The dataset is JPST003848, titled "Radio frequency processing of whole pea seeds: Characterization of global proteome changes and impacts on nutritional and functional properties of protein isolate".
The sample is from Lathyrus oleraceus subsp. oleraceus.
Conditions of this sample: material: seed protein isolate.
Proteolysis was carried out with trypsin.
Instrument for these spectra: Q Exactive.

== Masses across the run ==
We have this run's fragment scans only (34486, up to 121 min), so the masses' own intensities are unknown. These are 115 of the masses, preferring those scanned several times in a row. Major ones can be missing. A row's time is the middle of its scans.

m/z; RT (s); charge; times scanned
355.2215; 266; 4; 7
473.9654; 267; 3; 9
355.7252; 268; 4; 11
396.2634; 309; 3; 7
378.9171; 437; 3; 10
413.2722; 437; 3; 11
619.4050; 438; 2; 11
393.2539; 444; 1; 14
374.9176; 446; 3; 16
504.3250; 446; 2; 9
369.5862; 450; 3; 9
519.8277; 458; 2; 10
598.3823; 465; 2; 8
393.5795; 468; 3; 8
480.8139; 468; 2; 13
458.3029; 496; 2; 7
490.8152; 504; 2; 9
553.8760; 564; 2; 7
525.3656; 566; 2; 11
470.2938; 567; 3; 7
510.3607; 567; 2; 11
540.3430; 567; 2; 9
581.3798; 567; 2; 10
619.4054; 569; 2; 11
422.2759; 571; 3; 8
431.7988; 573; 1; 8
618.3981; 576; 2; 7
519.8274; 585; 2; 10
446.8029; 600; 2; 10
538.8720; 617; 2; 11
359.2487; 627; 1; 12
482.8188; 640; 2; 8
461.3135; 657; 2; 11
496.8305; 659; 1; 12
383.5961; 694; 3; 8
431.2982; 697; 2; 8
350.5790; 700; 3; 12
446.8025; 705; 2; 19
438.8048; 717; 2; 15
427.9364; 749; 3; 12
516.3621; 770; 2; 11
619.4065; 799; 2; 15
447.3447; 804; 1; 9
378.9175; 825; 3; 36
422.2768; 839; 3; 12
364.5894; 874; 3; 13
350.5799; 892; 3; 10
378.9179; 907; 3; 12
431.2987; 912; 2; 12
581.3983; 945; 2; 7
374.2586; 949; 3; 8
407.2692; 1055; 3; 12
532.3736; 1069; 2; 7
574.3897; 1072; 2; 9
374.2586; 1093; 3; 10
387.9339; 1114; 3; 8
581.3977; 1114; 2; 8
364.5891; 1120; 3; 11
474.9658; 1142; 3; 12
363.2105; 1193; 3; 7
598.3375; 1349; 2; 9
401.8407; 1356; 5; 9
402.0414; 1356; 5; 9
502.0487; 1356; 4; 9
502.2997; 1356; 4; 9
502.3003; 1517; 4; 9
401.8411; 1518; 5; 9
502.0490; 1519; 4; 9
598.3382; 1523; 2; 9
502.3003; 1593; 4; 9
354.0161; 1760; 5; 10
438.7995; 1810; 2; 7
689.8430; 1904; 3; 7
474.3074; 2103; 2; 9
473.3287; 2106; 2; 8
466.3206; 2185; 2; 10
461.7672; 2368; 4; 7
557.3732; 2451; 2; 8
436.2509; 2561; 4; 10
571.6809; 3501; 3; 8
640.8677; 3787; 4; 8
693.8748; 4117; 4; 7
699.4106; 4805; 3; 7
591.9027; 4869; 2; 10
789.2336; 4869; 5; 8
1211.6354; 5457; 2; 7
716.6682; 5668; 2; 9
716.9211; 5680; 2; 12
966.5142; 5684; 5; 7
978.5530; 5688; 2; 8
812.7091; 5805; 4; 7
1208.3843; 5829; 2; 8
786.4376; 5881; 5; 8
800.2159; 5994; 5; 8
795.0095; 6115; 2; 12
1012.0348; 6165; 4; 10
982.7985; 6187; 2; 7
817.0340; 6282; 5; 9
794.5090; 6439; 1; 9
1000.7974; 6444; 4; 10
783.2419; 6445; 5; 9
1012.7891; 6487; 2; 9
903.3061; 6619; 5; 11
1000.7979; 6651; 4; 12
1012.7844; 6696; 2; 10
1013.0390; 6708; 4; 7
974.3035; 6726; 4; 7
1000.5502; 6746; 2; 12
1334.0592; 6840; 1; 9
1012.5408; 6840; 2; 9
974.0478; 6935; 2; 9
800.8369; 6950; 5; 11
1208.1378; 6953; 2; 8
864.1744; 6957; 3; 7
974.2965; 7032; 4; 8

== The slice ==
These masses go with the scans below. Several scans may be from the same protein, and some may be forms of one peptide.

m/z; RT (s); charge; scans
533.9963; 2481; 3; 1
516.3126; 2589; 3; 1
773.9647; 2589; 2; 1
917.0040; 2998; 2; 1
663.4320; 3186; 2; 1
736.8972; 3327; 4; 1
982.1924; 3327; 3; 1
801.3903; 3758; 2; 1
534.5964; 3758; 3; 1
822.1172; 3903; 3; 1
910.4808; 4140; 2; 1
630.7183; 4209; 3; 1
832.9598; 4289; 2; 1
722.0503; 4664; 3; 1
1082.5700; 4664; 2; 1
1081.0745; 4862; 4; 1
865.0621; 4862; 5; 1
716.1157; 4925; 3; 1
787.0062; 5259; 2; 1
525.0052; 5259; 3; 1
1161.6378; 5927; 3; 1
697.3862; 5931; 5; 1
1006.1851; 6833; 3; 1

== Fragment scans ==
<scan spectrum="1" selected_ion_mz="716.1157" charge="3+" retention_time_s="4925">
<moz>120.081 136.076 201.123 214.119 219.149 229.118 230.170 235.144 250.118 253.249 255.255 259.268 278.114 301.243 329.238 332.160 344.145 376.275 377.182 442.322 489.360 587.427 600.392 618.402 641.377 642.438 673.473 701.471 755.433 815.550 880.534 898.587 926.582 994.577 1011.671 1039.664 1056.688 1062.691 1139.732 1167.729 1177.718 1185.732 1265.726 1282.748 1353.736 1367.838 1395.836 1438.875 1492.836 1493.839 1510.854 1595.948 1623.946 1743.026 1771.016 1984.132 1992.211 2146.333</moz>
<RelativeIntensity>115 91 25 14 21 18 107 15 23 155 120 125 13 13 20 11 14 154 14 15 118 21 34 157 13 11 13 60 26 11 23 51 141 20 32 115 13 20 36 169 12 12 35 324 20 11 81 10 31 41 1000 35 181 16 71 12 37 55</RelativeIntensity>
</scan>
Suggested sequence: [TMT6plex]-VLLSVLDDLK[TMT6plex]ESK[TMT6plex]
Chance of being right: 0.90
Protein: formate--tetrahydrofolate ligase (KIW84_066450, A0A9D4WI23)
Annotated peaks: 230.170 tag ion | 301.243 a1 | 329.238 b1 | 376.275 y1 | 442.322 b2 | 642.438 b4 | 1062.691 y5 | 1177.718 y6 | 2146.333 precursor
Further peaks fit a co-eluting peptide: [TMT6plex]-K[TMT6plex]NPQLQDLDIFVNYVEIK[TMT6plex], charge 4, m/z 716.67; its peaks: 489.360 y2 | 618.402 y3 | 701.471 b2 | 880.534 y5 | 926.582 b4 | 994.577 y6 | 1039.664 b5 | 1167.729 b6 | 1282.748 b7 | 1395.836 b8 | 1510.854 b9 | 1623.946 b10 | 1771.016 b11 | 1984.132 b13

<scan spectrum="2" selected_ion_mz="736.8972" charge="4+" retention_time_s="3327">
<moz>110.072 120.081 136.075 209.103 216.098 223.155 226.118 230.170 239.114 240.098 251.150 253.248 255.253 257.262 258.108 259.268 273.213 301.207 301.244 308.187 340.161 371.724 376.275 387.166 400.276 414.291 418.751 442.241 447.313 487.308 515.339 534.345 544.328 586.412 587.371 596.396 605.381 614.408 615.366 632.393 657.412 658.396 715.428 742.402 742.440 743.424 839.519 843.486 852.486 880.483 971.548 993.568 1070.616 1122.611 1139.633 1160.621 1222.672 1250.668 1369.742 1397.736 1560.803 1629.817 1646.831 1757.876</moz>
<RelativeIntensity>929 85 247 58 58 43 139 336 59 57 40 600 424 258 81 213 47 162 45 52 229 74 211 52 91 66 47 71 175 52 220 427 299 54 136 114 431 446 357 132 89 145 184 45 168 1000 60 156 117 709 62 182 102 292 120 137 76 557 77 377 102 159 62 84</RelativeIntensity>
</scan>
Suggested sequence: [TMT6plex]-AVSGAQHIEQFYSQVVQTHASAK[TMT6plex]
Chance of being right: 0.99
Protein: Pectin acetylesterase (KIW84_043262, A0A9D4XHF5)
Annotated peaks: 110.072 Imm-H | 120.081 Imm-F | 136.075 Imm-Y | 209.103 internal HA | 216.098 internal SQ | 223.155 internal HI-CO | 230.170 tag ion | 239.114 internal TH | 240.098 internal EQ-H2O | 251.150 internal HI | 258.108 internal EQ | 273.213 a1 | 301.207 b1 | 371.724 y5^2 | 376.275 y1 | 400.276 b2 | 447.313 y2 | 487.308 b3 | 534.345 y3 | 544.328 b4 | 587.371 y4-H2O | 605.381 y4 | 615.366 b5 | 715.428 a6 | 742.440 y5 | 743.424 b6 | 843.486 y6 | 852.486 a7 | 880.483 b7 | 971.548 y7 | 993.568 b8 | 1070.616 y8 | 1122.611 b9 | 1222.672 a10 | 1250.668 b10 | 1369.742 a11 | 1397.736 b11 | 1560.803 b12 | 1629.817 b13-H2O | 1757.876 b14-H2O

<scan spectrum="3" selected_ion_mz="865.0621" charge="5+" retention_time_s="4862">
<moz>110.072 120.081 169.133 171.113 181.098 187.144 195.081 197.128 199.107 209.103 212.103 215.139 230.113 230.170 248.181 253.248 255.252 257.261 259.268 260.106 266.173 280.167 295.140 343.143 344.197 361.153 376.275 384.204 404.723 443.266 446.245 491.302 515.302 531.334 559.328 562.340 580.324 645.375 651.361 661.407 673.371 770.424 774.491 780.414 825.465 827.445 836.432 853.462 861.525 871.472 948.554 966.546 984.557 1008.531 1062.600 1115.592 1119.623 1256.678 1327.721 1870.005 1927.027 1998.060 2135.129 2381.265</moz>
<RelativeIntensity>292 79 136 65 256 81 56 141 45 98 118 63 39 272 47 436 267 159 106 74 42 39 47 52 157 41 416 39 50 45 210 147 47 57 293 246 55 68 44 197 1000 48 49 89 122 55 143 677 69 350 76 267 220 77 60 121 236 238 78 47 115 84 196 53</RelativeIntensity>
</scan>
Suggested sequence: [TMT6plex]-DTINPTLMQTLEGTPVFVHAGPFANIAHGNSSIVADK[TMT6plex]
Chance of being right: 0.99
Protein: formate--tetrahydrofolate ligase (KIW84_066450, A0A9D4WI23)
Annotated peaks: 110.072 Imm-H | 120.081 Imm-F | 169.133 internal PV-CO | 171.113 internal VA | 181.098 internal PT-H2O | 187.144 internal TI-CO | 197.128 internal PV | 199.107 internal PT | 209.103 internal HA | 212.103 internal NP | 215.139 internal TI | 230.113 internal QT | 230.170 tag ion | 260.106 internal MQ | 343.143 internal MQT-H2O | 344.197 internal PVF | 361.153 internal MQT | 376.275 y1 | 384.204 internal FVH | 443.266 internal PVFV | 446.245 b2 | 491.302 y2 | 531.334 a3 | 559.328 b3 | 562.340 y3 | 580.324 internal PVFVH | 645.375 a4 | 651.361 internal PVFVHA | 661.407 y4 | 673.371 b4 | 770.424 b5 | 774.491 y5 | 827.445 y22^3 | 853.462 b6-H2O | 861.525 y6 | 871.472 b6 | 948.554 y7 | 966.546 b7-H2O | 984.557 b7 | 1062.600 y8 | 1115.592 b8 | 1119.623 y9 | 1256.678 y10 | 1327.721 y11 | 1870.005 y16 | 1927.027 y17 | 1998.060 y18 | 2135.129 y19 | 2381.265 y21

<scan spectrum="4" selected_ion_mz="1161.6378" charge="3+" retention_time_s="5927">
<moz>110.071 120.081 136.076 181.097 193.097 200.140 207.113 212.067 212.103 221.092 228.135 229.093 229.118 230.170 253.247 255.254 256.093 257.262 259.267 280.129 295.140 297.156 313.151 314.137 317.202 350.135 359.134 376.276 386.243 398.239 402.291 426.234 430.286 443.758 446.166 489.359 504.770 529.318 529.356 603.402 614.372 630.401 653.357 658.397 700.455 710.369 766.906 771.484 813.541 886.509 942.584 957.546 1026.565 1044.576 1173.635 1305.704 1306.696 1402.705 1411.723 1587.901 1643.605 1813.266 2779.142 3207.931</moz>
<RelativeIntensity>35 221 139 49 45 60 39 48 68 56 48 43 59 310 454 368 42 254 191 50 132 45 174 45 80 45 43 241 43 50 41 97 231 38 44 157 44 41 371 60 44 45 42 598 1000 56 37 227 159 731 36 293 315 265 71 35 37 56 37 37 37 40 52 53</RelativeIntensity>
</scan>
Suggested sequence: [TMT6plex]-SLVELDASFNNLSYLPTNIGYELPNLK[TMT6plex]
Chance of being right: 0.99
Protein: Plant intracellular Ras-group- LRR protein 1 (KIW84_053441, A0A9D4WV31)
Annotated peaks: 120.081 Imm-F | 136.076 Imm-Y | 193.097 internal GY-CO | 200.140 internal NL-CO | 212.103 internal PN | 221.092 internal GY | 228.135 internal NL | 229.093 internal NN | 229.118 internal VE | 230.170 tag ion | 295.140 internal PTN-H2O | 313.151 internal PTN | 317.202 b1 | 350.135 internal GYE | 376.276 y1 | 402.291 a2 | 426.234 internal LPTN | 430.286 b2 | 489.359 y2 | 529.356 b3 | 603.402 y3 | 630.401 a4 | 658.397 b4 | 700.455 y4 | 771.484 b5 | 813.541 y5 | 886.509 b6 | 942.584 y6 | 957.546 b7 | 1026.565 b8-H2O | 1044.576 b8 | 1173.635 b9-H2O | 1402.705 b11-NH3 | 1587.901 y12

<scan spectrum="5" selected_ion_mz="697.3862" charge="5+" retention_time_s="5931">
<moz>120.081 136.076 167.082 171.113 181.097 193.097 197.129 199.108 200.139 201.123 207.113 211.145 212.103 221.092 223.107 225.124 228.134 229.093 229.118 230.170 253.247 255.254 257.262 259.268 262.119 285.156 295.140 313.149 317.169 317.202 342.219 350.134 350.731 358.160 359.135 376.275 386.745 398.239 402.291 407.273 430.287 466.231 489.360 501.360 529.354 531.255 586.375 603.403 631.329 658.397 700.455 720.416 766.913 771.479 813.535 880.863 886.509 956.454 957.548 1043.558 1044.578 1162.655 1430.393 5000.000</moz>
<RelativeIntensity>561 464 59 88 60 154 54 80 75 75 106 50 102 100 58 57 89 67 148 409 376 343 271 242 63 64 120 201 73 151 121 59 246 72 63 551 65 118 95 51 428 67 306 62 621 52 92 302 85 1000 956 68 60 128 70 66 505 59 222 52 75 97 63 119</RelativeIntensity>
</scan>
The same neutral mass as scan 4, in a different charge state and at about the same time. The peaks in common include that scan's b6, b7, b8, y1, y2, y3, y4 and y5.
Suggested sequence: [TMT6plex]-SLVELDASFNNLSYLPTNIGYELPNLK[TMT6plex]
Chance of being right: 0.99
Protein: Plant intracellular Ras-group- LRR protein 1 (KIW84_053441, A0A9D4WV31)
Annotated peaks: 120.081 Imm-F | 136.076 Imm-Y | 171.113 internal IG | 181.097 internal PT-H2O | 193.097 internal GY-CO | 199.108 internal PT | 200.139 internal NL-CO | 201.123 internal LS | 211.145 internal LP | 212.103 internal PN | 221.092 internal GY | 228.134 internal NL | 229.093 internal NN | 229.118 internal VE | 230.170 tag ion | 262.119 internal FN | 285.156 internal NIG | 295.140 internal PTN-H2O | 313.149 internal PTN | 317.202 b1 | 342.219 y4-NH3^2 | 350.134 internal GYE | 350.731 y4^2 | 358.160 internal ELD | 376.275 y1 | 402.291 a2 | 407.273 y5^2 | 430.287 b2 | 489.360 y2 | 501.360 a3 | 529.354 b3 | 586.375 y3-NH3 | 603.403 y3 | 658.397 b4 | 700.455 y4 | 771.479 b5 | 813.535 y5 | 886.509 b6 | 957.548 b7 | 1044.578 b8

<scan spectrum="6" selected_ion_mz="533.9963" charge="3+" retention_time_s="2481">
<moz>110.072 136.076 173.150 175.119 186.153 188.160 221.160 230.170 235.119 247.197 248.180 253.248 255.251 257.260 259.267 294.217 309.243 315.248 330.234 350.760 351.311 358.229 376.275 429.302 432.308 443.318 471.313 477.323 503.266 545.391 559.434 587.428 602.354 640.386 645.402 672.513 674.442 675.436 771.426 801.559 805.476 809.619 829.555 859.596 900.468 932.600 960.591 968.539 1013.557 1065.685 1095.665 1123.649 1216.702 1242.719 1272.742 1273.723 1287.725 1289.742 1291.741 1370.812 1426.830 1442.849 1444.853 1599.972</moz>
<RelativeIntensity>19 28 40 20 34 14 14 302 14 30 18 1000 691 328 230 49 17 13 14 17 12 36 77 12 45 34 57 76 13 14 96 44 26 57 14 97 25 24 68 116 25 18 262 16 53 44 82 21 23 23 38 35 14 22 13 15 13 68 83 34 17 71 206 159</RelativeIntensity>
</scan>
Suggested sequence: [TMT6plex]-K[TMT6plex]IEMYTK[TMT6plex]
Chance of being right: 0.99
Protein: formate--tetrahydrofolate ligase (KIW84_066450, A0A9D4WI23)
Annotated peaks: 136.076 Imm-Y | 230.170 tag ion | 294.217 b1^2 | 350.760 b2^2 | 376.275 y1 | 477.323 y2 | 559.434 a1 | 587.428 b1 | 640.386 y3 | 672.513 a2 | 771.426 y4 | 801.559 a3 | 829.555 b3 | 900.468 y5 | 932.600 a4 | 960.591 b4 | 1013.557 y6 | 1095.665 a5 | 1123.649 b5 | 1599.972 precursor

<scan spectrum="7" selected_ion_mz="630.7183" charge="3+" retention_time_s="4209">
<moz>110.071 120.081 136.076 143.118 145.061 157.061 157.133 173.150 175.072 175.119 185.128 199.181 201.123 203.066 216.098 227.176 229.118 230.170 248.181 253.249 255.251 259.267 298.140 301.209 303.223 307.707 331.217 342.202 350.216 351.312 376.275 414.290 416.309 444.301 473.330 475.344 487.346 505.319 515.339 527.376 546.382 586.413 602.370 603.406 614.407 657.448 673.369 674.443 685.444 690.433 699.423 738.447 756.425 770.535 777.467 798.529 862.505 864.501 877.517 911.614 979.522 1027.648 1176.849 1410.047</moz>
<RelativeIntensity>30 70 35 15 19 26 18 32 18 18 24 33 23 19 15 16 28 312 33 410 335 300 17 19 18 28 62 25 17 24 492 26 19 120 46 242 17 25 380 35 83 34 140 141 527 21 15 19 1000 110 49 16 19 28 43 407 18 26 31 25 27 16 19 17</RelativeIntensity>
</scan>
Suggested sequence: [TMT6plex]-TLAVALLDSSSGAVK[TMT6plex]
Chance of being right: 0.99
Protein: Protein ROOT HAIR DEFECTIVE 3 homolog (KIW84_045903, A0A9D5AXD6)
Annotated peaks: 145.061 internal SG | 157.061 internal SS-H2O | 157.133 internal LA-CO | 175.072 internal SS | 185.128 internal LA | 199.181 internal LL-CO | 201.123 internal LD-CO | 203.066 internal DS | 216.098 internal SGA | 227.176 internal LL | 229.118 internal LD | 230.170 tag ion | 303.223 a1 | 331.217 b1 | 342.202 internal LLD | 376.275 y1 | 416.309 a2 | 444.301 b2 | 475.344 y2 | 487.346 a3 | 515.339 b3 | 546.382 y3 | 586.413 a4 | 603.406 y4 | 614.407 b4 | 657.448 a5 | 685.444 b5 | 690.433 y5 | 770.535 a6 | 777.467 y6 | 798.529 b6 | 864.501 y7 | 911.614 b7 | 979.522 y8

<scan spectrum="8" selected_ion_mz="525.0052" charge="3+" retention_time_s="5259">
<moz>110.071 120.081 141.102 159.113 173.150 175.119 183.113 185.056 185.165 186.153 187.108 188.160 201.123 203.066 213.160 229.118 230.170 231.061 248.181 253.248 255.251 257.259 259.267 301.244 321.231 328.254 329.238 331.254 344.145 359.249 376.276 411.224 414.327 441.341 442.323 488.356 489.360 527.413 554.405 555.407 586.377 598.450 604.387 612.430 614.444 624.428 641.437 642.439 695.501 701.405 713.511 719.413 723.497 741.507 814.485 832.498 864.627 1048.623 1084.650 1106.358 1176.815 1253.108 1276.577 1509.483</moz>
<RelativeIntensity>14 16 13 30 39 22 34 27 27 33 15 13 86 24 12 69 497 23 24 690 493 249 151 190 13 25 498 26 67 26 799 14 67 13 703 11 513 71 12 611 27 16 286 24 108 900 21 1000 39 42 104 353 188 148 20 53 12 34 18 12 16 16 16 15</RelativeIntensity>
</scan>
Compared with scan 1, this peptide measures about 573.33 Da lighter. Shared peaks include scan 1's b1, b2, b4 and y1. Shifted by that mass: that scan's y5 to 489.360 (y2 here), y6 to 604.387 (y3 here).
Suggested sequence: [TMT6plex]-VLLSVLDDLK[TMT6plex]
Chance of being right: 0.99
Protein: formate--tetrahydrofolate ligase (KIW84_066450, A0A9D4WI23)
Annotated peaks: 159.113 internal SV-CO | 183.113 internal LS-H2O | 185.165 internal VL-CO | 187.108 internal SV | 201.123 internal LS | 203.066 internal DD-CO | 213.160 internal VL | 229.118 internal LD | 230.170 tag ion | 231.061 internal DD | 301.244 a1 | 329.238 b1 | 344.145 internal LDD | 359.249 y1-NH3 | 376.276 y1 | 414.327 a2 | 442.323 b2 | 489.360 y2 | 527.413 a3 | 555.407 b3 | 586.377 y3-H2O | 604.387 y3 | 614.444 a4 | 624.428 b4-H2O | 642.439 b4 | 701.405 y4-H2O | 713.511 a5 | 719.413 y4 | 723.497 b5-H2O | 741.507 b5 | 814.485 y5-H2O | 832.498 y5 | 1084.650 b8

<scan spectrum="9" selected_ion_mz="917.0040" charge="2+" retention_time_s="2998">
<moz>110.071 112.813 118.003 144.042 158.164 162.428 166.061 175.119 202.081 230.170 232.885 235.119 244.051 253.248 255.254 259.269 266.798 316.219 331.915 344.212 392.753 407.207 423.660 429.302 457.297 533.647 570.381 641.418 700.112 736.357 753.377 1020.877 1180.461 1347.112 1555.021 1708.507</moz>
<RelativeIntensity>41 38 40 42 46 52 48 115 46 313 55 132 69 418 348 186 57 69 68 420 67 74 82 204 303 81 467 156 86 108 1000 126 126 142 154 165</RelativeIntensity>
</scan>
Suggested sequence: [TMT6plex]-NILAPGVADPHGTWR
Chance of being right: 0.90
Protein: Pectin acetylesterase (KIW84_043262, A0A9D4XHF5)
Annotated peaks: 110.071 Imm-H | 175.119 y1 | 230.170 tag ion | 235.119 internal PH | 316.219 a1 | 344.212 b1 | 429.302 a2 | 457.297 b2 | 570.381 b3 | 641.418 b4 | 736.357 y6-NH3 | 753.377 y6

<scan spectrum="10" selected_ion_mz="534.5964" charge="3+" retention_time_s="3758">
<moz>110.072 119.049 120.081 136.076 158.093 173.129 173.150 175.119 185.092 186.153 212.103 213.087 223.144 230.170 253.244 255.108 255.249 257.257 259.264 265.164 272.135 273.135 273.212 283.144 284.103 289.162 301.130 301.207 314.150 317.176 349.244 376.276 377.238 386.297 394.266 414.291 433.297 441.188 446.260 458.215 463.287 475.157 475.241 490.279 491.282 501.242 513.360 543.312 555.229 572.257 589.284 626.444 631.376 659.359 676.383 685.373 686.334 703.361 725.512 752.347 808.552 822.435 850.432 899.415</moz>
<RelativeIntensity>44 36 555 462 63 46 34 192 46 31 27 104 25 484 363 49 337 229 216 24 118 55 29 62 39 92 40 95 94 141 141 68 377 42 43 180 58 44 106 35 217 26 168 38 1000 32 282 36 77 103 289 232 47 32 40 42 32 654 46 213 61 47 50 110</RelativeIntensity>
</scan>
Suggested sequence: [TMT6plex]-FNPDFYNWNR
Chance of being right: 0.99
Protein: Pectin acetylesterase (KIW84_043262, A0A9D4XHF5)
Annotated peaks: 120.081 Imm-F | 136.076 Imm-Y | 158.093 y1-NH3 | 175.119 y1 | 185.092 internal PD-CO | 212.103 internal NP | 213.087 internal PD | 230.170 tag ion | 272.135 y2-NH3 | 273.135 internal NW-CO | 289.162 y2 | 301.130 internal NW | 349.244 a1 | 377.238 b1 | 458.215 y3-NH3 | 463.287 a2 | 475.241 y3 | 491.282 b2 | 572.257 y4-NH3 | 589.284 y4 | 686.334 b4-NH3 | 703.361 b4 | 752.347 y5 | 822.435 a5 | 850.432 b5 | 899.415 y6

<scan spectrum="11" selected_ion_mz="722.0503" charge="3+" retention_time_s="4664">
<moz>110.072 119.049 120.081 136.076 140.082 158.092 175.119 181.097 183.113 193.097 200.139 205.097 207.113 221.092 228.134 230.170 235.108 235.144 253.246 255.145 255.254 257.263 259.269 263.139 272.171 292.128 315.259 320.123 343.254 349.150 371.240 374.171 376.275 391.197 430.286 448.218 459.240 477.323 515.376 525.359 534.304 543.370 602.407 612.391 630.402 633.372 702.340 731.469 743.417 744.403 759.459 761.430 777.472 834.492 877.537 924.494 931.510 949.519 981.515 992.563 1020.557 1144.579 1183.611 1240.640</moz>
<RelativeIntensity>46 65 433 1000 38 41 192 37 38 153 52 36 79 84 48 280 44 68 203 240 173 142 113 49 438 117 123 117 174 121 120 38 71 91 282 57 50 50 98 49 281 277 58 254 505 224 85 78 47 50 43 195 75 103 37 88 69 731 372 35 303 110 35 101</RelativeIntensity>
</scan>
Suggested sequence: [TMT6plex]-ISLSFGDAYGYQVYVPR
Chance of being right: 0.99
Protein: Uncharacterized protein (KIW84_058306, A0A9D5ANV8)
Annotated peaks: 120.081 Imm-F | 136.076 Imm-Y | 158.092 y1-NH3 | 175.119 y1 | 193.097 internal YG-CO | 200.139 internal QV-CO | 205.097 internal FG | 207.113 internal SF-CO | 221.092 internal YG | 228.134 internal QV | 230.170 tag ion | 235.108 internal SF | 235.144 internal VY-CO | 255.145 y2-NH3 | 263.139 internal VY | 272.171 y2 | 292.128 internal YQ | 315.259 a1 | 320.123 internal FGD | 343.254 b1 | 349.150 internal GYQ | 371.240 y3 | 391.197 internal YQV | 430.286 b2 | 448.218 internal GYQV | 515.376 a3 | 525.359 b3-H2O | 534.304 y4 | 543.370 b3 | 602.407 a4 | 612.391 b4-H2O | 630.402 b4 | 633.372 y5 | 744.403 y6-NH3 | 759.459 b5-H2O | 761.430 y6 | 777.472 b5 | 834.492 b6 | 924.494 y7 | 931.510 b7-H2O | 949.519 b7 | 981.515 y8 | 992.563 a8 | 1020.557 b8 | 1144.579 y9 | 1183.611 b9 | 1240.640 b10

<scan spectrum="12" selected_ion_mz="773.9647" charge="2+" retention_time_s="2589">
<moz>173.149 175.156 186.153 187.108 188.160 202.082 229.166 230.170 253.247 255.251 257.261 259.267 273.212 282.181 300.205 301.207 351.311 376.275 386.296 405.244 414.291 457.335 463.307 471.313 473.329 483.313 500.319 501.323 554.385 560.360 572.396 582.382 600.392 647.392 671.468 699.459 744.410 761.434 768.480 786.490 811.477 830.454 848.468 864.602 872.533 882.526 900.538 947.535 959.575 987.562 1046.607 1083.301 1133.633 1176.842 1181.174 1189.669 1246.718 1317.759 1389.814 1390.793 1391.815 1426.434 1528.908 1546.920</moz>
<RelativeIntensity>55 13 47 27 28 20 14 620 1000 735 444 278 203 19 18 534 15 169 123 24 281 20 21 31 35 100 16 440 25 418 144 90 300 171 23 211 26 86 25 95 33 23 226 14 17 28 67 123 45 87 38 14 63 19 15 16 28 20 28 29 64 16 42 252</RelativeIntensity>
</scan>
Suggested sequence: [TMT6plex]-AISVVSNSPSK[TMT6plex]
Chance of being right: 0.99
Protein: Pectin acetylesterase (KIW84_043262, A0A9D4XHF5)
Annotated peaks: 187.108 internal SV | 202.082 internal SN | 230.170 tag ion | 273.212 a1 | 301.207 b1 | 376.275 y1 | 386.296 a2 | 414.291 b2 | 463.307 y2 | 473.329 a3 | 483.313 b3-H2O | 501.323 b3 | 560.360 y3 | 572.396 a4 | 582.382 b4-H2O | 600.392 b4 | 647.392 y4 | 671.468 a5 | 699.459 b5 | 744.410 y5-NH3 | 761.434 y5 | 768.480 b6-H2O | 786.490 b6 | 830.454 y6-H2O | 848.468 y6 | 882.526 b7-H2O | 900.538 b7 | 947.535 y7 | 959.575 a8 | 987.562 b8 | 1046.607 y8 | 1133.633 y9 | 1246.718 y10 | 1546.920 precursor

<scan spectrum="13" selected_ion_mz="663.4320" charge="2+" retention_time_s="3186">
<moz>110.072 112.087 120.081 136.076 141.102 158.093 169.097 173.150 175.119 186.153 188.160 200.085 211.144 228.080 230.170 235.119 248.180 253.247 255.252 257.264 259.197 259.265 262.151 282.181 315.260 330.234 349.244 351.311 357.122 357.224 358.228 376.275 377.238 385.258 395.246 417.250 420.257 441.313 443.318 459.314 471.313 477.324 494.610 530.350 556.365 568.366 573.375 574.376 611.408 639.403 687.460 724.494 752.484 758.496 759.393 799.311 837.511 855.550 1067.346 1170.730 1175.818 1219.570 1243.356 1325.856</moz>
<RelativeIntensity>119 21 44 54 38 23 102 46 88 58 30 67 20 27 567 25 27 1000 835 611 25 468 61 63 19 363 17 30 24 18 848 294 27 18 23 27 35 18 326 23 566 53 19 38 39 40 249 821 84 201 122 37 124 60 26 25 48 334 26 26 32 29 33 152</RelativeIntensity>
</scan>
Suggested sequence: [TMT6plex]-GAIPALPTK[TMT6plex]
Chance of being right: 0.99
Protein: fructokinase (KIW84_058040, A0A9D4X3X4)
Annotated peaks: 141.102 internal PA-CO | 169.097 internal PA | 211.144 internal IP | 230.170 tag ion | 259.197 a1 | 282.181 internal AIP | 330.234 a2 | 358.228 b2 | 376.275 y1 | 443.318 a3 | 459.314 y2-H2O | 471.313 b3 | 477.324 y2 | 556.365 y3-H2O | 568.366 b4 | 574.376 y3 | 611.408 a5 | 639.403 b5 | 687.460 y4 | 724.494 a6 | 752.484 b6 | 758.496 y5 | 855.550 y6 | 1325.856 precursor

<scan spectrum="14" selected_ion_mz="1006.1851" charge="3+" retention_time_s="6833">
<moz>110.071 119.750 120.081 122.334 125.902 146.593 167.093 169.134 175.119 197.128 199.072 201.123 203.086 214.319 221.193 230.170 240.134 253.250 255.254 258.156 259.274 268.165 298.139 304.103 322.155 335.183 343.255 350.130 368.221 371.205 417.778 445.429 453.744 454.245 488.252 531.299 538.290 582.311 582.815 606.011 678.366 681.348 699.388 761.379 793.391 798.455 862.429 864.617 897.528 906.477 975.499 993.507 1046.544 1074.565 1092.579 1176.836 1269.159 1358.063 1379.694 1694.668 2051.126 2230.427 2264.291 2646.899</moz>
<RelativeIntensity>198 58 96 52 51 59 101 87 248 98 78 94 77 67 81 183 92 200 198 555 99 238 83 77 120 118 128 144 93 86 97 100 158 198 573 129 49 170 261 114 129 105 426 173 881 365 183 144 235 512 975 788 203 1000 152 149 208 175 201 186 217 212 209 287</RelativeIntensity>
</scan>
Suggested sequence: [TMT6plex]-ETAFDISVASEIMAVLALTTSLSDM[Oxidation]R
Chance of being right: 0.85
Protein: formate--tetrahydrofolate ligase (KIW84_066450, A0A9D4WI23)
Annotated peaks: 120.081 Imm-F | 175.119 y1 | 230.170 tag ion | 258.156 y2-CH4SO | 322.155 y2 | 531.299 b3 | 678.366 b4 | 761.379 y7-CH4SO | 793.391 b5 | 862.429 y8-CH4SO | 906.477 b6 | 975.499 b7-H2O | 993.507 b7 | 1046.544 y10-CH4SO | 1074.565 b8-H2O | 1092.579 b8 | 1379.694 b11

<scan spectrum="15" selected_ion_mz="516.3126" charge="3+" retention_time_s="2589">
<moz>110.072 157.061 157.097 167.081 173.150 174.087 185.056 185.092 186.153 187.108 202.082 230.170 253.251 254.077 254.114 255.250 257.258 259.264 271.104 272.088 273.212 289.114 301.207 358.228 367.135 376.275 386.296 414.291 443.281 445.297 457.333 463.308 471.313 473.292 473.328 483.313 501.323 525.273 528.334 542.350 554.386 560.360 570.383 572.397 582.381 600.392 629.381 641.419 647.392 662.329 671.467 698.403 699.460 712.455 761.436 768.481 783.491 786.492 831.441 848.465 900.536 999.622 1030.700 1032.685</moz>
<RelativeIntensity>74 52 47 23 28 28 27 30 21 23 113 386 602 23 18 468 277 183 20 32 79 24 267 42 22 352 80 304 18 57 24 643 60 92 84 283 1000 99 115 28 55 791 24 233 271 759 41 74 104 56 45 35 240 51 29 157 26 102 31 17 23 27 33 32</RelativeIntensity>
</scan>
The same neutral mass as scan 12, at another charge and at about the same time. Shared peaks include that scan's b6, b7, y1, y2, y3, y4, y5 and y6.
Suggested sequence: [TMT6plex]-AISVVSNSPSK[TMT6plex]
Chance of being right: 0.99
Protein: Pectin acetylesterase (KIW84_043262, A0A9D4XHF5)
Annotated peaks: 157.097 internal SP-CO | 167.081 internal SP-H2O | 174.087 internal SN-CO | 185.092 internal SP | 187.108 internal SV | 202.082 internal SN | 230.170 tag ion | 271.104 internal SNS-H2O | 273.212 a1 | 289.114 internal SNS | 301.207 b1 | 376.275 y1 | 386.296 a2 | 414.291 b2 | 445.297 y2-H2O | 463.308 y2 | 473.328 a3 | 483.313 b3-H2O | 501.323 b3 | 542.350 y3-H2O | 560.360 y3 | 572.397 a4 | 582.381 b4-H2O | 600.392 b4 | 629.381 y4-H2O | 647.392 y4 | 671.467 a5 | 699.460 b5 | 761.436 y5 | 768.481 b6-H2O | 786.492 b6 | 831.441 y6-NH3 | 848.465 y6 | 900.536 b7

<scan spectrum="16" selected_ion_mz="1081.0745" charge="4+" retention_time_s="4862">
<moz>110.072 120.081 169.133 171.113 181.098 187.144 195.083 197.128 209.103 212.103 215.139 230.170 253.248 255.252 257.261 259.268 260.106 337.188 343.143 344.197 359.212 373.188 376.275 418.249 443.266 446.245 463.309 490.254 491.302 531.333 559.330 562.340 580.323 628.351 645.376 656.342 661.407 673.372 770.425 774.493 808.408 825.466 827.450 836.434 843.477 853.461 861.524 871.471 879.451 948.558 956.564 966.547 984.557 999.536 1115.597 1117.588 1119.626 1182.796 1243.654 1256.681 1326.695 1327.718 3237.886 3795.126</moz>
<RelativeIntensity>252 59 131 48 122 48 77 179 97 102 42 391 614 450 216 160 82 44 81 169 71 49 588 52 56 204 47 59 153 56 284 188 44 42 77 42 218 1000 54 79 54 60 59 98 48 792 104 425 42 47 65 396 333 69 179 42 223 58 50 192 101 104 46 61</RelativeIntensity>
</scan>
The same neutral mass as scan 3, at another charge and at about the same time. Shared peaks include scan 3's y4, y5, y6, y7, y9, y10, y11 and y22^3.
Suggested sequence: [TMT6plex]-DTINPTLMQTLEGTPVFVHAGPFANIAHGNSSIVADK[TMT6plex]
Chance of being right: 0.99
Protein: formate--tetrahydrofolate ligase (KIW84_066450, A0A9D4WI23)
Annotated peaks: 110.072 Imm-H | 120.081 Imm-F | 169.133 internal PV-CO | 171.113 internal VA | 187.144 internal TI-CO | 197.128 internal PV | 209.103 internal HA | 212.103 internal NP | 215.139 internal TI | 230.170 tag ion | 260.106 internal MQ | 344.197 internal PVF | 373.188 internal LMQ | 376.275 y1 | 418.249 a2 | 443.266 internal PVFV | 446.245 b2 | 491.302 y2 | 531.333 a3 | 559.330 b3 | 562.340 y3 | 580.323 internal PVFVH | 645.376 a4 | 656.342 b4-NH3 | 661.407 y4 | 673.372 b4 | 770.425 b5 | 774.493 y5 | 827.450 y22^3 | 843.477 a6 | 853.461 b6-H2O | 861.524 y6 | 871.471 b6 | 948.558 y7 | 956.564 a7 | 966.547 b7-H2O | 984.557 b7 | 999.536 y18^2 | 1115.597 b8 | 1117.588 y20^2 | 1119.626 y9 | 1243.654 b9 | 1256.681 y10 | 1326.695 b10-H2O | 1327.718 y11

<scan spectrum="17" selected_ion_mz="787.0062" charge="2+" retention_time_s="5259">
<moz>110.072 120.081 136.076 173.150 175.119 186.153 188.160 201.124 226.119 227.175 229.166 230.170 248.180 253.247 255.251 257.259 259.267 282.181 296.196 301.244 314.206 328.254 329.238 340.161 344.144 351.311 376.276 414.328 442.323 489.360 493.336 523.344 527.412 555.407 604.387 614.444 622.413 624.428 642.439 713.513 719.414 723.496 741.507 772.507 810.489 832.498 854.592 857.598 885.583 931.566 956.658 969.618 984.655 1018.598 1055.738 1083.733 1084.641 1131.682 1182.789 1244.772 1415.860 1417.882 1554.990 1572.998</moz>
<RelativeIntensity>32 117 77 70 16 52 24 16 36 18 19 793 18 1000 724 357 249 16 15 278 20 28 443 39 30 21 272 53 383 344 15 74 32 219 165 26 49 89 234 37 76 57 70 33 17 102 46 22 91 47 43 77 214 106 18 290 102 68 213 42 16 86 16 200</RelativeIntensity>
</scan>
The same neutral mass as scan 8, at another charge and at about the same time. The peaks in common include scan 8's b4, b5, b8, y1, y2, y3, y4 and y5.
Suggested sequence: [TMT6plex]-VLLSVLDDLK[TMT6plex]
Chance of being right: 0.99
Protein: formate--tetrahydrofolate ligase (KIW84_066450, A0A9D4WI23)
Annotated peaks: 230.170 tag ion | 296.196 internal LLS-H2O | 301.244 a1 | 314.206 internal LLS | 329.238 b1 | 344.144 internal LDD | 376.276 y1 | 414.328 a2 | 442.323 b2 | 489.360 y2 | 527.412 a3 | 555.407 b3 | 604.387 y3 | 614.444 a4 | 624.428 b4-H2O | 642.439 b4 | 713.513 a5 | 719.414 y4 | 723.496 b5-H2O | 741.507 b5 | 832.498 y5 | 854.592 b6 | 931.566 y6 | 969.618 b7 | 1018.598 y7 | 1084.641 b8 | 1131.682 y8 | 1244.772 y9 | 1572.998 precursor

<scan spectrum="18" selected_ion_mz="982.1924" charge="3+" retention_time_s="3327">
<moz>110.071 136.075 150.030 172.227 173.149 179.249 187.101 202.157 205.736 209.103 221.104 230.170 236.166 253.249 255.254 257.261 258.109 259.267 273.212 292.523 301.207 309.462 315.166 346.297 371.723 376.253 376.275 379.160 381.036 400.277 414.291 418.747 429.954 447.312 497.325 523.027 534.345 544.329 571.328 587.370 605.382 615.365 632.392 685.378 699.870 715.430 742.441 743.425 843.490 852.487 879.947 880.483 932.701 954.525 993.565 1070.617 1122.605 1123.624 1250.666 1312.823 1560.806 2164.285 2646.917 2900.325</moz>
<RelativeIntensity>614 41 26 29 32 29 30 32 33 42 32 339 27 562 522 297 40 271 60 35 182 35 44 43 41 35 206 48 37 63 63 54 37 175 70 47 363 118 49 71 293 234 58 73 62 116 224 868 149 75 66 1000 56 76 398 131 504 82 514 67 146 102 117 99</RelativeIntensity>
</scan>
Same neutral mass as scan 2, at another charge and at about the same time. Shared peaks include that scan's y1, y2, y3, y4, y5, y5^2, y6 and y8.
Suggested sequence: [TMT6plex]-AVSGAQHIEQFYSQVVQTHASAK[TMT6plex]
Chance of being right: 0.99
Protein: Pectin acetylesterase (KIW84_043262, A0A9D4XHF5)
Annotated peaks: 110.071 Imm-H | 136.075 Imm-Y | 209.103 internal HA | 230.170 tag ion | 258.109 internal EQ | 273.212 a1 | 301.207 b1 | 315.166 internal SQV | 371.723 y5^2 | 376.275 y1 | 379.160 internal YSQ | 400.277 b2 | 447.312 y2 | 534.345 y3 | 544.329 b4 | 587.370 y4-H2O | 605.382 y4 | 615.365 b5 | 715.430 a6 | 742.441 y5 | 743.425 b6 | 843.490 y6 | 852.487 a7 | 879.947 b14-NH3^2 | 880.483 b7 | 954.525 y7-NH3 | 993.565 b8 | 1070.617 y8 | 1122.605 b9 | 1250.666 b10 | 1560.806 b12

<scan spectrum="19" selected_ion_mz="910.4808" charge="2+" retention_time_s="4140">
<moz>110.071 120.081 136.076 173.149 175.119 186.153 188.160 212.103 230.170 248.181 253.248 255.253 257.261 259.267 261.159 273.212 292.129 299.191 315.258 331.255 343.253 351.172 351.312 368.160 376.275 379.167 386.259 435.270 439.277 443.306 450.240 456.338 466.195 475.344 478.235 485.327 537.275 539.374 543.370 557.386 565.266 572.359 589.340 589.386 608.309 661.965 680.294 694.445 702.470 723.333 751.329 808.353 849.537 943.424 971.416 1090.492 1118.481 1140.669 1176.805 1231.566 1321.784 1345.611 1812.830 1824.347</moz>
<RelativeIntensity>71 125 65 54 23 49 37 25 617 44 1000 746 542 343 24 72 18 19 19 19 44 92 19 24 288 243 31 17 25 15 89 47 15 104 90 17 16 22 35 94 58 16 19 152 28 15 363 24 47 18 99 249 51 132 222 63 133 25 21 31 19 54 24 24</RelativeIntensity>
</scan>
Suggested sequence: [+229.1629]-C[+45.9877]VSDAGYFINVK[+229.1629]
Chance of being right: 0.90
Protein: Pectin acetylesterase (KIW84_043262, A0A9D4XHF5)
Annotated peaks: 120.081 Imm-F | 136.076 Imm-Y | 230.170 tag ion | 292.129 internal AGY | 351.172 a1 | 368.160 internal GYF | 376.275 y1 | 379.167 b1 | 450.240 a2 | 475.344 y2 | 478.235 b2 | 537.275 a3 | 565.266 b3 | 572.359 y3-NH3 | 589.386 y3 | 680.294 b4 | 702.470 y4 | 723.333 a5 | 751.329 b5 | 808.353 b6 | 849.537 y5 | 943.424 a7 | 971.416 b7 | 1090.492 a8 | 1118.481 b8 | 1140.669 y8 | 1231.566 b9 | 1345.611 b10

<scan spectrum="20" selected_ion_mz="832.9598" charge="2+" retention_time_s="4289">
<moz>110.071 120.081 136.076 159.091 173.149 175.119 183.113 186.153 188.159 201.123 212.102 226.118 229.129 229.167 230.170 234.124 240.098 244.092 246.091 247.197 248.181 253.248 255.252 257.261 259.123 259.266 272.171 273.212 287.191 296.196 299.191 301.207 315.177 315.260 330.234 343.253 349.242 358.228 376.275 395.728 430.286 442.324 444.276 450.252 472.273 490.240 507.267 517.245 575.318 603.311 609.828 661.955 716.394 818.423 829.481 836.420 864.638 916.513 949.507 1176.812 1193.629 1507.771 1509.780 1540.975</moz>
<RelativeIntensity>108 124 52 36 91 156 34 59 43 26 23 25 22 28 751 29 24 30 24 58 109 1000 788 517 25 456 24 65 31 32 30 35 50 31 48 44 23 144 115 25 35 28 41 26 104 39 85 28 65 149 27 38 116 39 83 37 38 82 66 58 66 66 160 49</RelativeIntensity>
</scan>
Suggested sequence: [TMT6plex]-QNMILSLENFAR
Chance of being right: 0.90
Protein: Protein ROOT HAIR DEFECTIVE 3 homolog (KIW84_045903, A0A9D5AXD6)
Annotated peaks: 120.081 Imm-F | 175.119 y1 | 229.129 y2-NH3 | 230.170 tag ion | 330.234 a1 | 358.228 b1 | 444.276 a2 | 472.273 b2 | 490.240 y4-NH3 | 507.267 y4 | 575.318 a3 | 603.311 b3 | 716.394 b4 | 829.481 b5 | 836.420 y7 | 916.513 b6 | 949.507 y8 | 1193.629 y10

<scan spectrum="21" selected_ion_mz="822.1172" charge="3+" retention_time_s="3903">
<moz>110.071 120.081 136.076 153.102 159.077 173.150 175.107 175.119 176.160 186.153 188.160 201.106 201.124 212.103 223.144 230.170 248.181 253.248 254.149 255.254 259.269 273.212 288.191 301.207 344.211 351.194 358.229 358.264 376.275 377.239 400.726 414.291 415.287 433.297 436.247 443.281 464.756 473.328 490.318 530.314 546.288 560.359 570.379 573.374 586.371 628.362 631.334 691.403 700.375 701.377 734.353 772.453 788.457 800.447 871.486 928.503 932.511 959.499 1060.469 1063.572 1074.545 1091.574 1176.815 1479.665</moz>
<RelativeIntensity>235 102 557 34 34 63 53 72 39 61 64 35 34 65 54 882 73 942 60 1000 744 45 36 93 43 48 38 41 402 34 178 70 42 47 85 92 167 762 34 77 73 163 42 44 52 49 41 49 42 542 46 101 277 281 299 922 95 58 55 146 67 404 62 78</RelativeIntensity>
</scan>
Suggested sequence: [TMT6plex]-NVSGNVAGYIGTAVGSPMSPK[TMT6plex]
Chance of being right: 0.99
Protein: Plant intracellular Ras-group- LRR protein 1 (KIW84_053441, A0A9D4WV31)
Annotated peaks: 136.076 Imm-Y | 159.077 internal GT | 230.170 tag ion | 344.211 b1 | 358.264 y1-H2O | 376.275 y1 | 415.287 a2 | 443.281 b2 | 473.328 y2 | 530.314 b3 | 560.359 y3 | 691.403 y4 | 701.377 b5 | 772.453 a6 | 788.457 y5 | 800.447 b6 | 871.486 b7 | 928.503 b8 | 932.511 y7 | 959.499 y18-NH3^2 | 1063.572 a9 | 1074.545 b9-NH3 | 1091.574 b9

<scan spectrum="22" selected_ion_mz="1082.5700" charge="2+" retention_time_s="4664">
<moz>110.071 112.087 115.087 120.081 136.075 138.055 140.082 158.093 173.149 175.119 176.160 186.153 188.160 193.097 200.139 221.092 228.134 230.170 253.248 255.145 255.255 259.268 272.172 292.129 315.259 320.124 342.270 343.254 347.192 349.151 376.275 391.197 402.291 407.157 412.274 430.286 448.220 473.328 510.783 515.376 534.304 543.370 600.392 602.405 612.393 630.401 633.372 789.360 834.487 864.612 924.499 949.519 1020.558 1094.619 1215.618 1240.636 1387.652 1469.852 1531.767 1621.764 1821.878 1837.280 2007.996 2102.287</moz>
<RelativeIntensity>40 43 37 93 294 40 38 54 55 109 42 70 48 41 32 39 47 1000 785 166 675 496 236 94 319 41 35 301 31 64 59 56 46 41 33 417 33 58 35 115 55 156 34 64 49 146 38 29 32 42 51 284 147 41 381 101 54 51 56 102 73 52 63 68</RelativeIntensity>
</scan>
The same neutral mass as scan 11, in a different charge state and at about the same time. Recurring here: scan 11's b7, b8, b10, y1, y2, y4, y5 and y7.
Suggested sequence: [TMT6plex]-ISLSFGDAYGYQVYVPR
Chance of being right: 0.99
Protein: Uncharacterized protein (KIW84_058306, A0A9D5ANV8)
Annotated peaks: 112.087 Imm-R-NH3 | 120.081 Imm-F | 136.075 Imm-Y | 158.093 y1-NH3 | 175.119 y1 | 193.097 internal YG-CO | 200.139 internal QV-CO | 221.092 internal YG | 228.134 internal QV | 230.170 tag ion | 255.145 y2-NH3 | 272.172 y2 | 292.129 internal YQ | 315.259 a1 | 320.124 internal FGD | 343.254 b1 | 349.151 internal GYQ | 391.197 internal YQV | 402.291 a2 | 407.157 internal SFGD | 412.274 b2-H2O | 430.286 b2 | 448.220 internal GYQV | 515.376 a3 | 534.304 y4 | 543.370 b3 | 602.405 a4 | 612.393 b4-H2O | 630.401 b4 | 633.372 y5 | 834.487 b6 | 924.499 y7 | 949.519 b7 | 1020.558 b8 | 1215.618 y10 | 1240.636 b10 | 1387.652 y12 | 1531.767 b12 | 1621.764 y14 | 1821.878 y16

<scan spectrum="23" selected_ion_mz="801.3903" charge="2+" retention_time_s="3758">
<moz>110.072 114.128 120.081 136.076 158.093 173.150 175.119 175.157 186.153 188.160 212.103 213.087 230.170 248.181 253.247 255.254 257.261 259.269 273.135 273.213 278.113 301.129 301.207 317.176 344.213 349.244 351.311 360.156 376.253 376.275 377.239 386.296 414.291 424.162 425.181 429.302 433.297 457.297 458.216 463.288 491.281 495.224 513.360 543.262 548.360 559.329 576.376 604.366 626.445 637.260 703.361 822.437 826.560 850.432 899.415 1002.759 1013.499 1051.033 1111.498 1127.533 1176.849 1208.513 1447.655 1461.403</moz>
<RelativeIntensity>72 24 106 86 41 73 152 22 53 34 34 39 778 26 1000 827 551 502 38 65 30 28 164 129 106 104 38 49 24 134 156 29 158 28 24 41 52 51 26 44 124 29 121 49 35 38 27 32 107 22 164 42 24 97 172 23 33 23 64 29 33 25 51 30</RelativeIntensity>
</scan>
The same neutral mass as scan 10, at another charge and at about the same time. Shared peaks include scan 10's b1, b2, b4, b5, y1 and y6.
Suggested sequence: [TMT6plex]-FNPDFYNWNR
Chance of being right: 0.99
Protein: Pectin acetylesterase (KIW84_043262, A0A9D4XHF5)
Annotated peaks: 120.081 Imm-F | 136.076 Imm-Y | 158.093 y1-NH3 | 175.119 y1 | 230.170 tag ion | 349.244 a1 | 377.239 b1 | 458.216 y3-NH3 | 463.288 a2 | 491.281 b2 | 703.361 b4 | 822.437 a5 | 850.432 b5 | 899.415 y6 | 1013.499 b6 | 1111.498 y8 | 1127.533 b7 | 1208.513 y9-NH3

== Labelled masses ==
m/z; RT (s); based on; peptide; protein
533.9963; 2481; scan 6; [TMT6plex]-K[TMT6plex]IEMYTK[TMT6plex]; formate--tetrahydrofolate ligase (A0A9D4WI23)
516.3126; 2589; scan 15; [TMT6plex]-AISVVSNSPSK[TMT6plex]; Pectin acetylesterase (A0A9D4XHF5)
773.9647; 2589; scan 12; [TMT6plex]-AISVVSNSPSK[TMT6plex]; Pectin acetylesterase (A0A9D4XHF5)
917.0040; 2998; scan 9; [TMT6plex]-NILAPGVADPHGTWR; Pectin acetylesterase (A0A9D4XHF5)
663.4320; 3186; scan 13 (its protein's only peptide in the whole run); [TMT6plex]-GAIPALPTK[TMT6plex]; fructokinase (A0A9D4X3X4) (rests on one peptide)
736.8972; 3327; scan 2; [TMT6plex]-AVSGAQHIEQFYSQVVQTHASAK[TMT6plex]; Pectin acetylesterase (A0A9D4XHF5)
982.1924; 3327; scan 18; [TMT6plex]-AVSGAQHIEQFYSQVVQTHASAK[TMT6plex]; Pectin acetylesterase (A0A9D4XHF5)
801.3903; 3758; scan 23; [TMT6plex]-FNPDFYNWNR; Pectin acetylesterase (A0A9D4XHF5)
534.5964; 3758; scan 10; [TMT6plex]-FNPDFYNWNR; Pectin acetylesterase (A0A9D4XHF5)
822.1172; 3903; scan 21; [TMT6plex]-NVSGNVAGYIGTAVGSPMSPK[TMT6plex]; Plant intracellular Ras-group- LRR protein 1 (A0A9D4WV31)
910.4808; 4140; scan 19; [+229.1629]-C[+45.9877]VSDAGYFINVK[+229.1629]; Pectin acetylesterase (A0A9D4XHF5)
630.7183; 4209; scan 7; [TMT6plex]-TLAVALLDSSSGAVK[TMT6plex]; Protein ROOT HAIR DEFECTIVE 3 homolog (A0A9D5AXD6)
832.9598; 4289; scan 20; [TMT6plex]-QNMILSLENFAR; Protein ROOT HAIR DEFECTIVE 3 homolog (A0A9D5AXD6)
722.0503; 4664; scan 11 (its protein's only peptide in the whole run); [TMT6plex]-ISLSFGDAYGYQVYVPR; Uncharacterized protein (A0A9D5ANV8) (rests on one peptide)
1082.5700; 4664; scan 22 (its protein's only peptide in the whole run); [TMT6plex]-ISLSFGDAYGYQVYVPR; Uncharacterized protein (A0A9D5ANV8) (rests on one peptide)
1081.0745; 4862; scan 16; [TMT6plex]-DTINPTLMQTLEGTPVFVHAGPFANIAHGNSSIVADK[TMT6plex]; formate--tetrahydrofolate ligase (A0A9D4WI23)
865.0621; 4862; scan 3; [TMT6plex]-DTINPTLMQTLEGTPVFVHAGPFANIAHGNSSIVADK[TMT6plex]; formate--tetrahydrofolate ligase (A0A9D4WI23)
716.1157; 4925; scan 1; [TMT6plex]-VLLSVLDDLK[TMT6plex]ESK[TMT6plex]; formate--tetrahydrofolate ligase (A0A9D4WI23)
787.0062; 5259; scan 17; [TMT6plex]-VLLSVLDDLK[TMT6plex]; formate--tetrahydrofolate ligase (A0A9D4WI23)
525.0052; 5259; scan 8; [TMT6plex]-VLLSVLDDLK[TMT6plex]; formate--tetrahydrofolate ligase (A0A9D4WI23)
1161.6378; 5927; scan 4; [TMT6plex]-SLVELDASFNNLSYLPTNIGYELPNLK[TMT6plex]; Plant intracellular Ras-group- LRR protein 1 (A0A9D4WV31)
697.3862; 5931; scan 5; [TMT6plex]-SLVELDASFNNLSYLPTNIGYELPNLK[TMT6plex]; Plant intracellular Ras-group- LRR protein 1 (A0A9D4WV31)
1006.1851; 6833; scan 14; [TMT6plex]-ETAFDISVASEIMAVLALTTSLSDM[Oxidation]R; formate--tetrahydrofolate ligase (A0A9D4WI23)

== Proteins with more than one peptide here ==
- Scans 1, 3, 6, 8, 14, 16 and 17: 5 peptides of formate--tetrahydrofolate ligase (KIW84_066450, A0A9D4WI23). These scans cover residues 114-126, 318-343, 377-413 and 608-614 of its 695 residues.
- Scans 2, 9, 10, 12, 15, 18, 19 and 23: 5 peptides of Pectin acetylesterase (KIW84_043262, A0A9D4XHF5). These scans cover residues 110-119, 200-234, 277-291 and 318-328 of its 393 residues.
- Scans 4, 5 and 21: 2 peptides of Plant intracellular Ras-group- LRR protein 1 (KIW84_053441, A0A9D4WV31). These scans cover residues 306-332 and 491-511 of its 522 residues.
- Scans 7 and 20: 2 peptides of Protein ROOT HAIR DEFECTIVE 3 homolog (KIW84_045903, A0A9D5AXD6). These scans cover residues 566-577 and 654-668 of its 861 residues.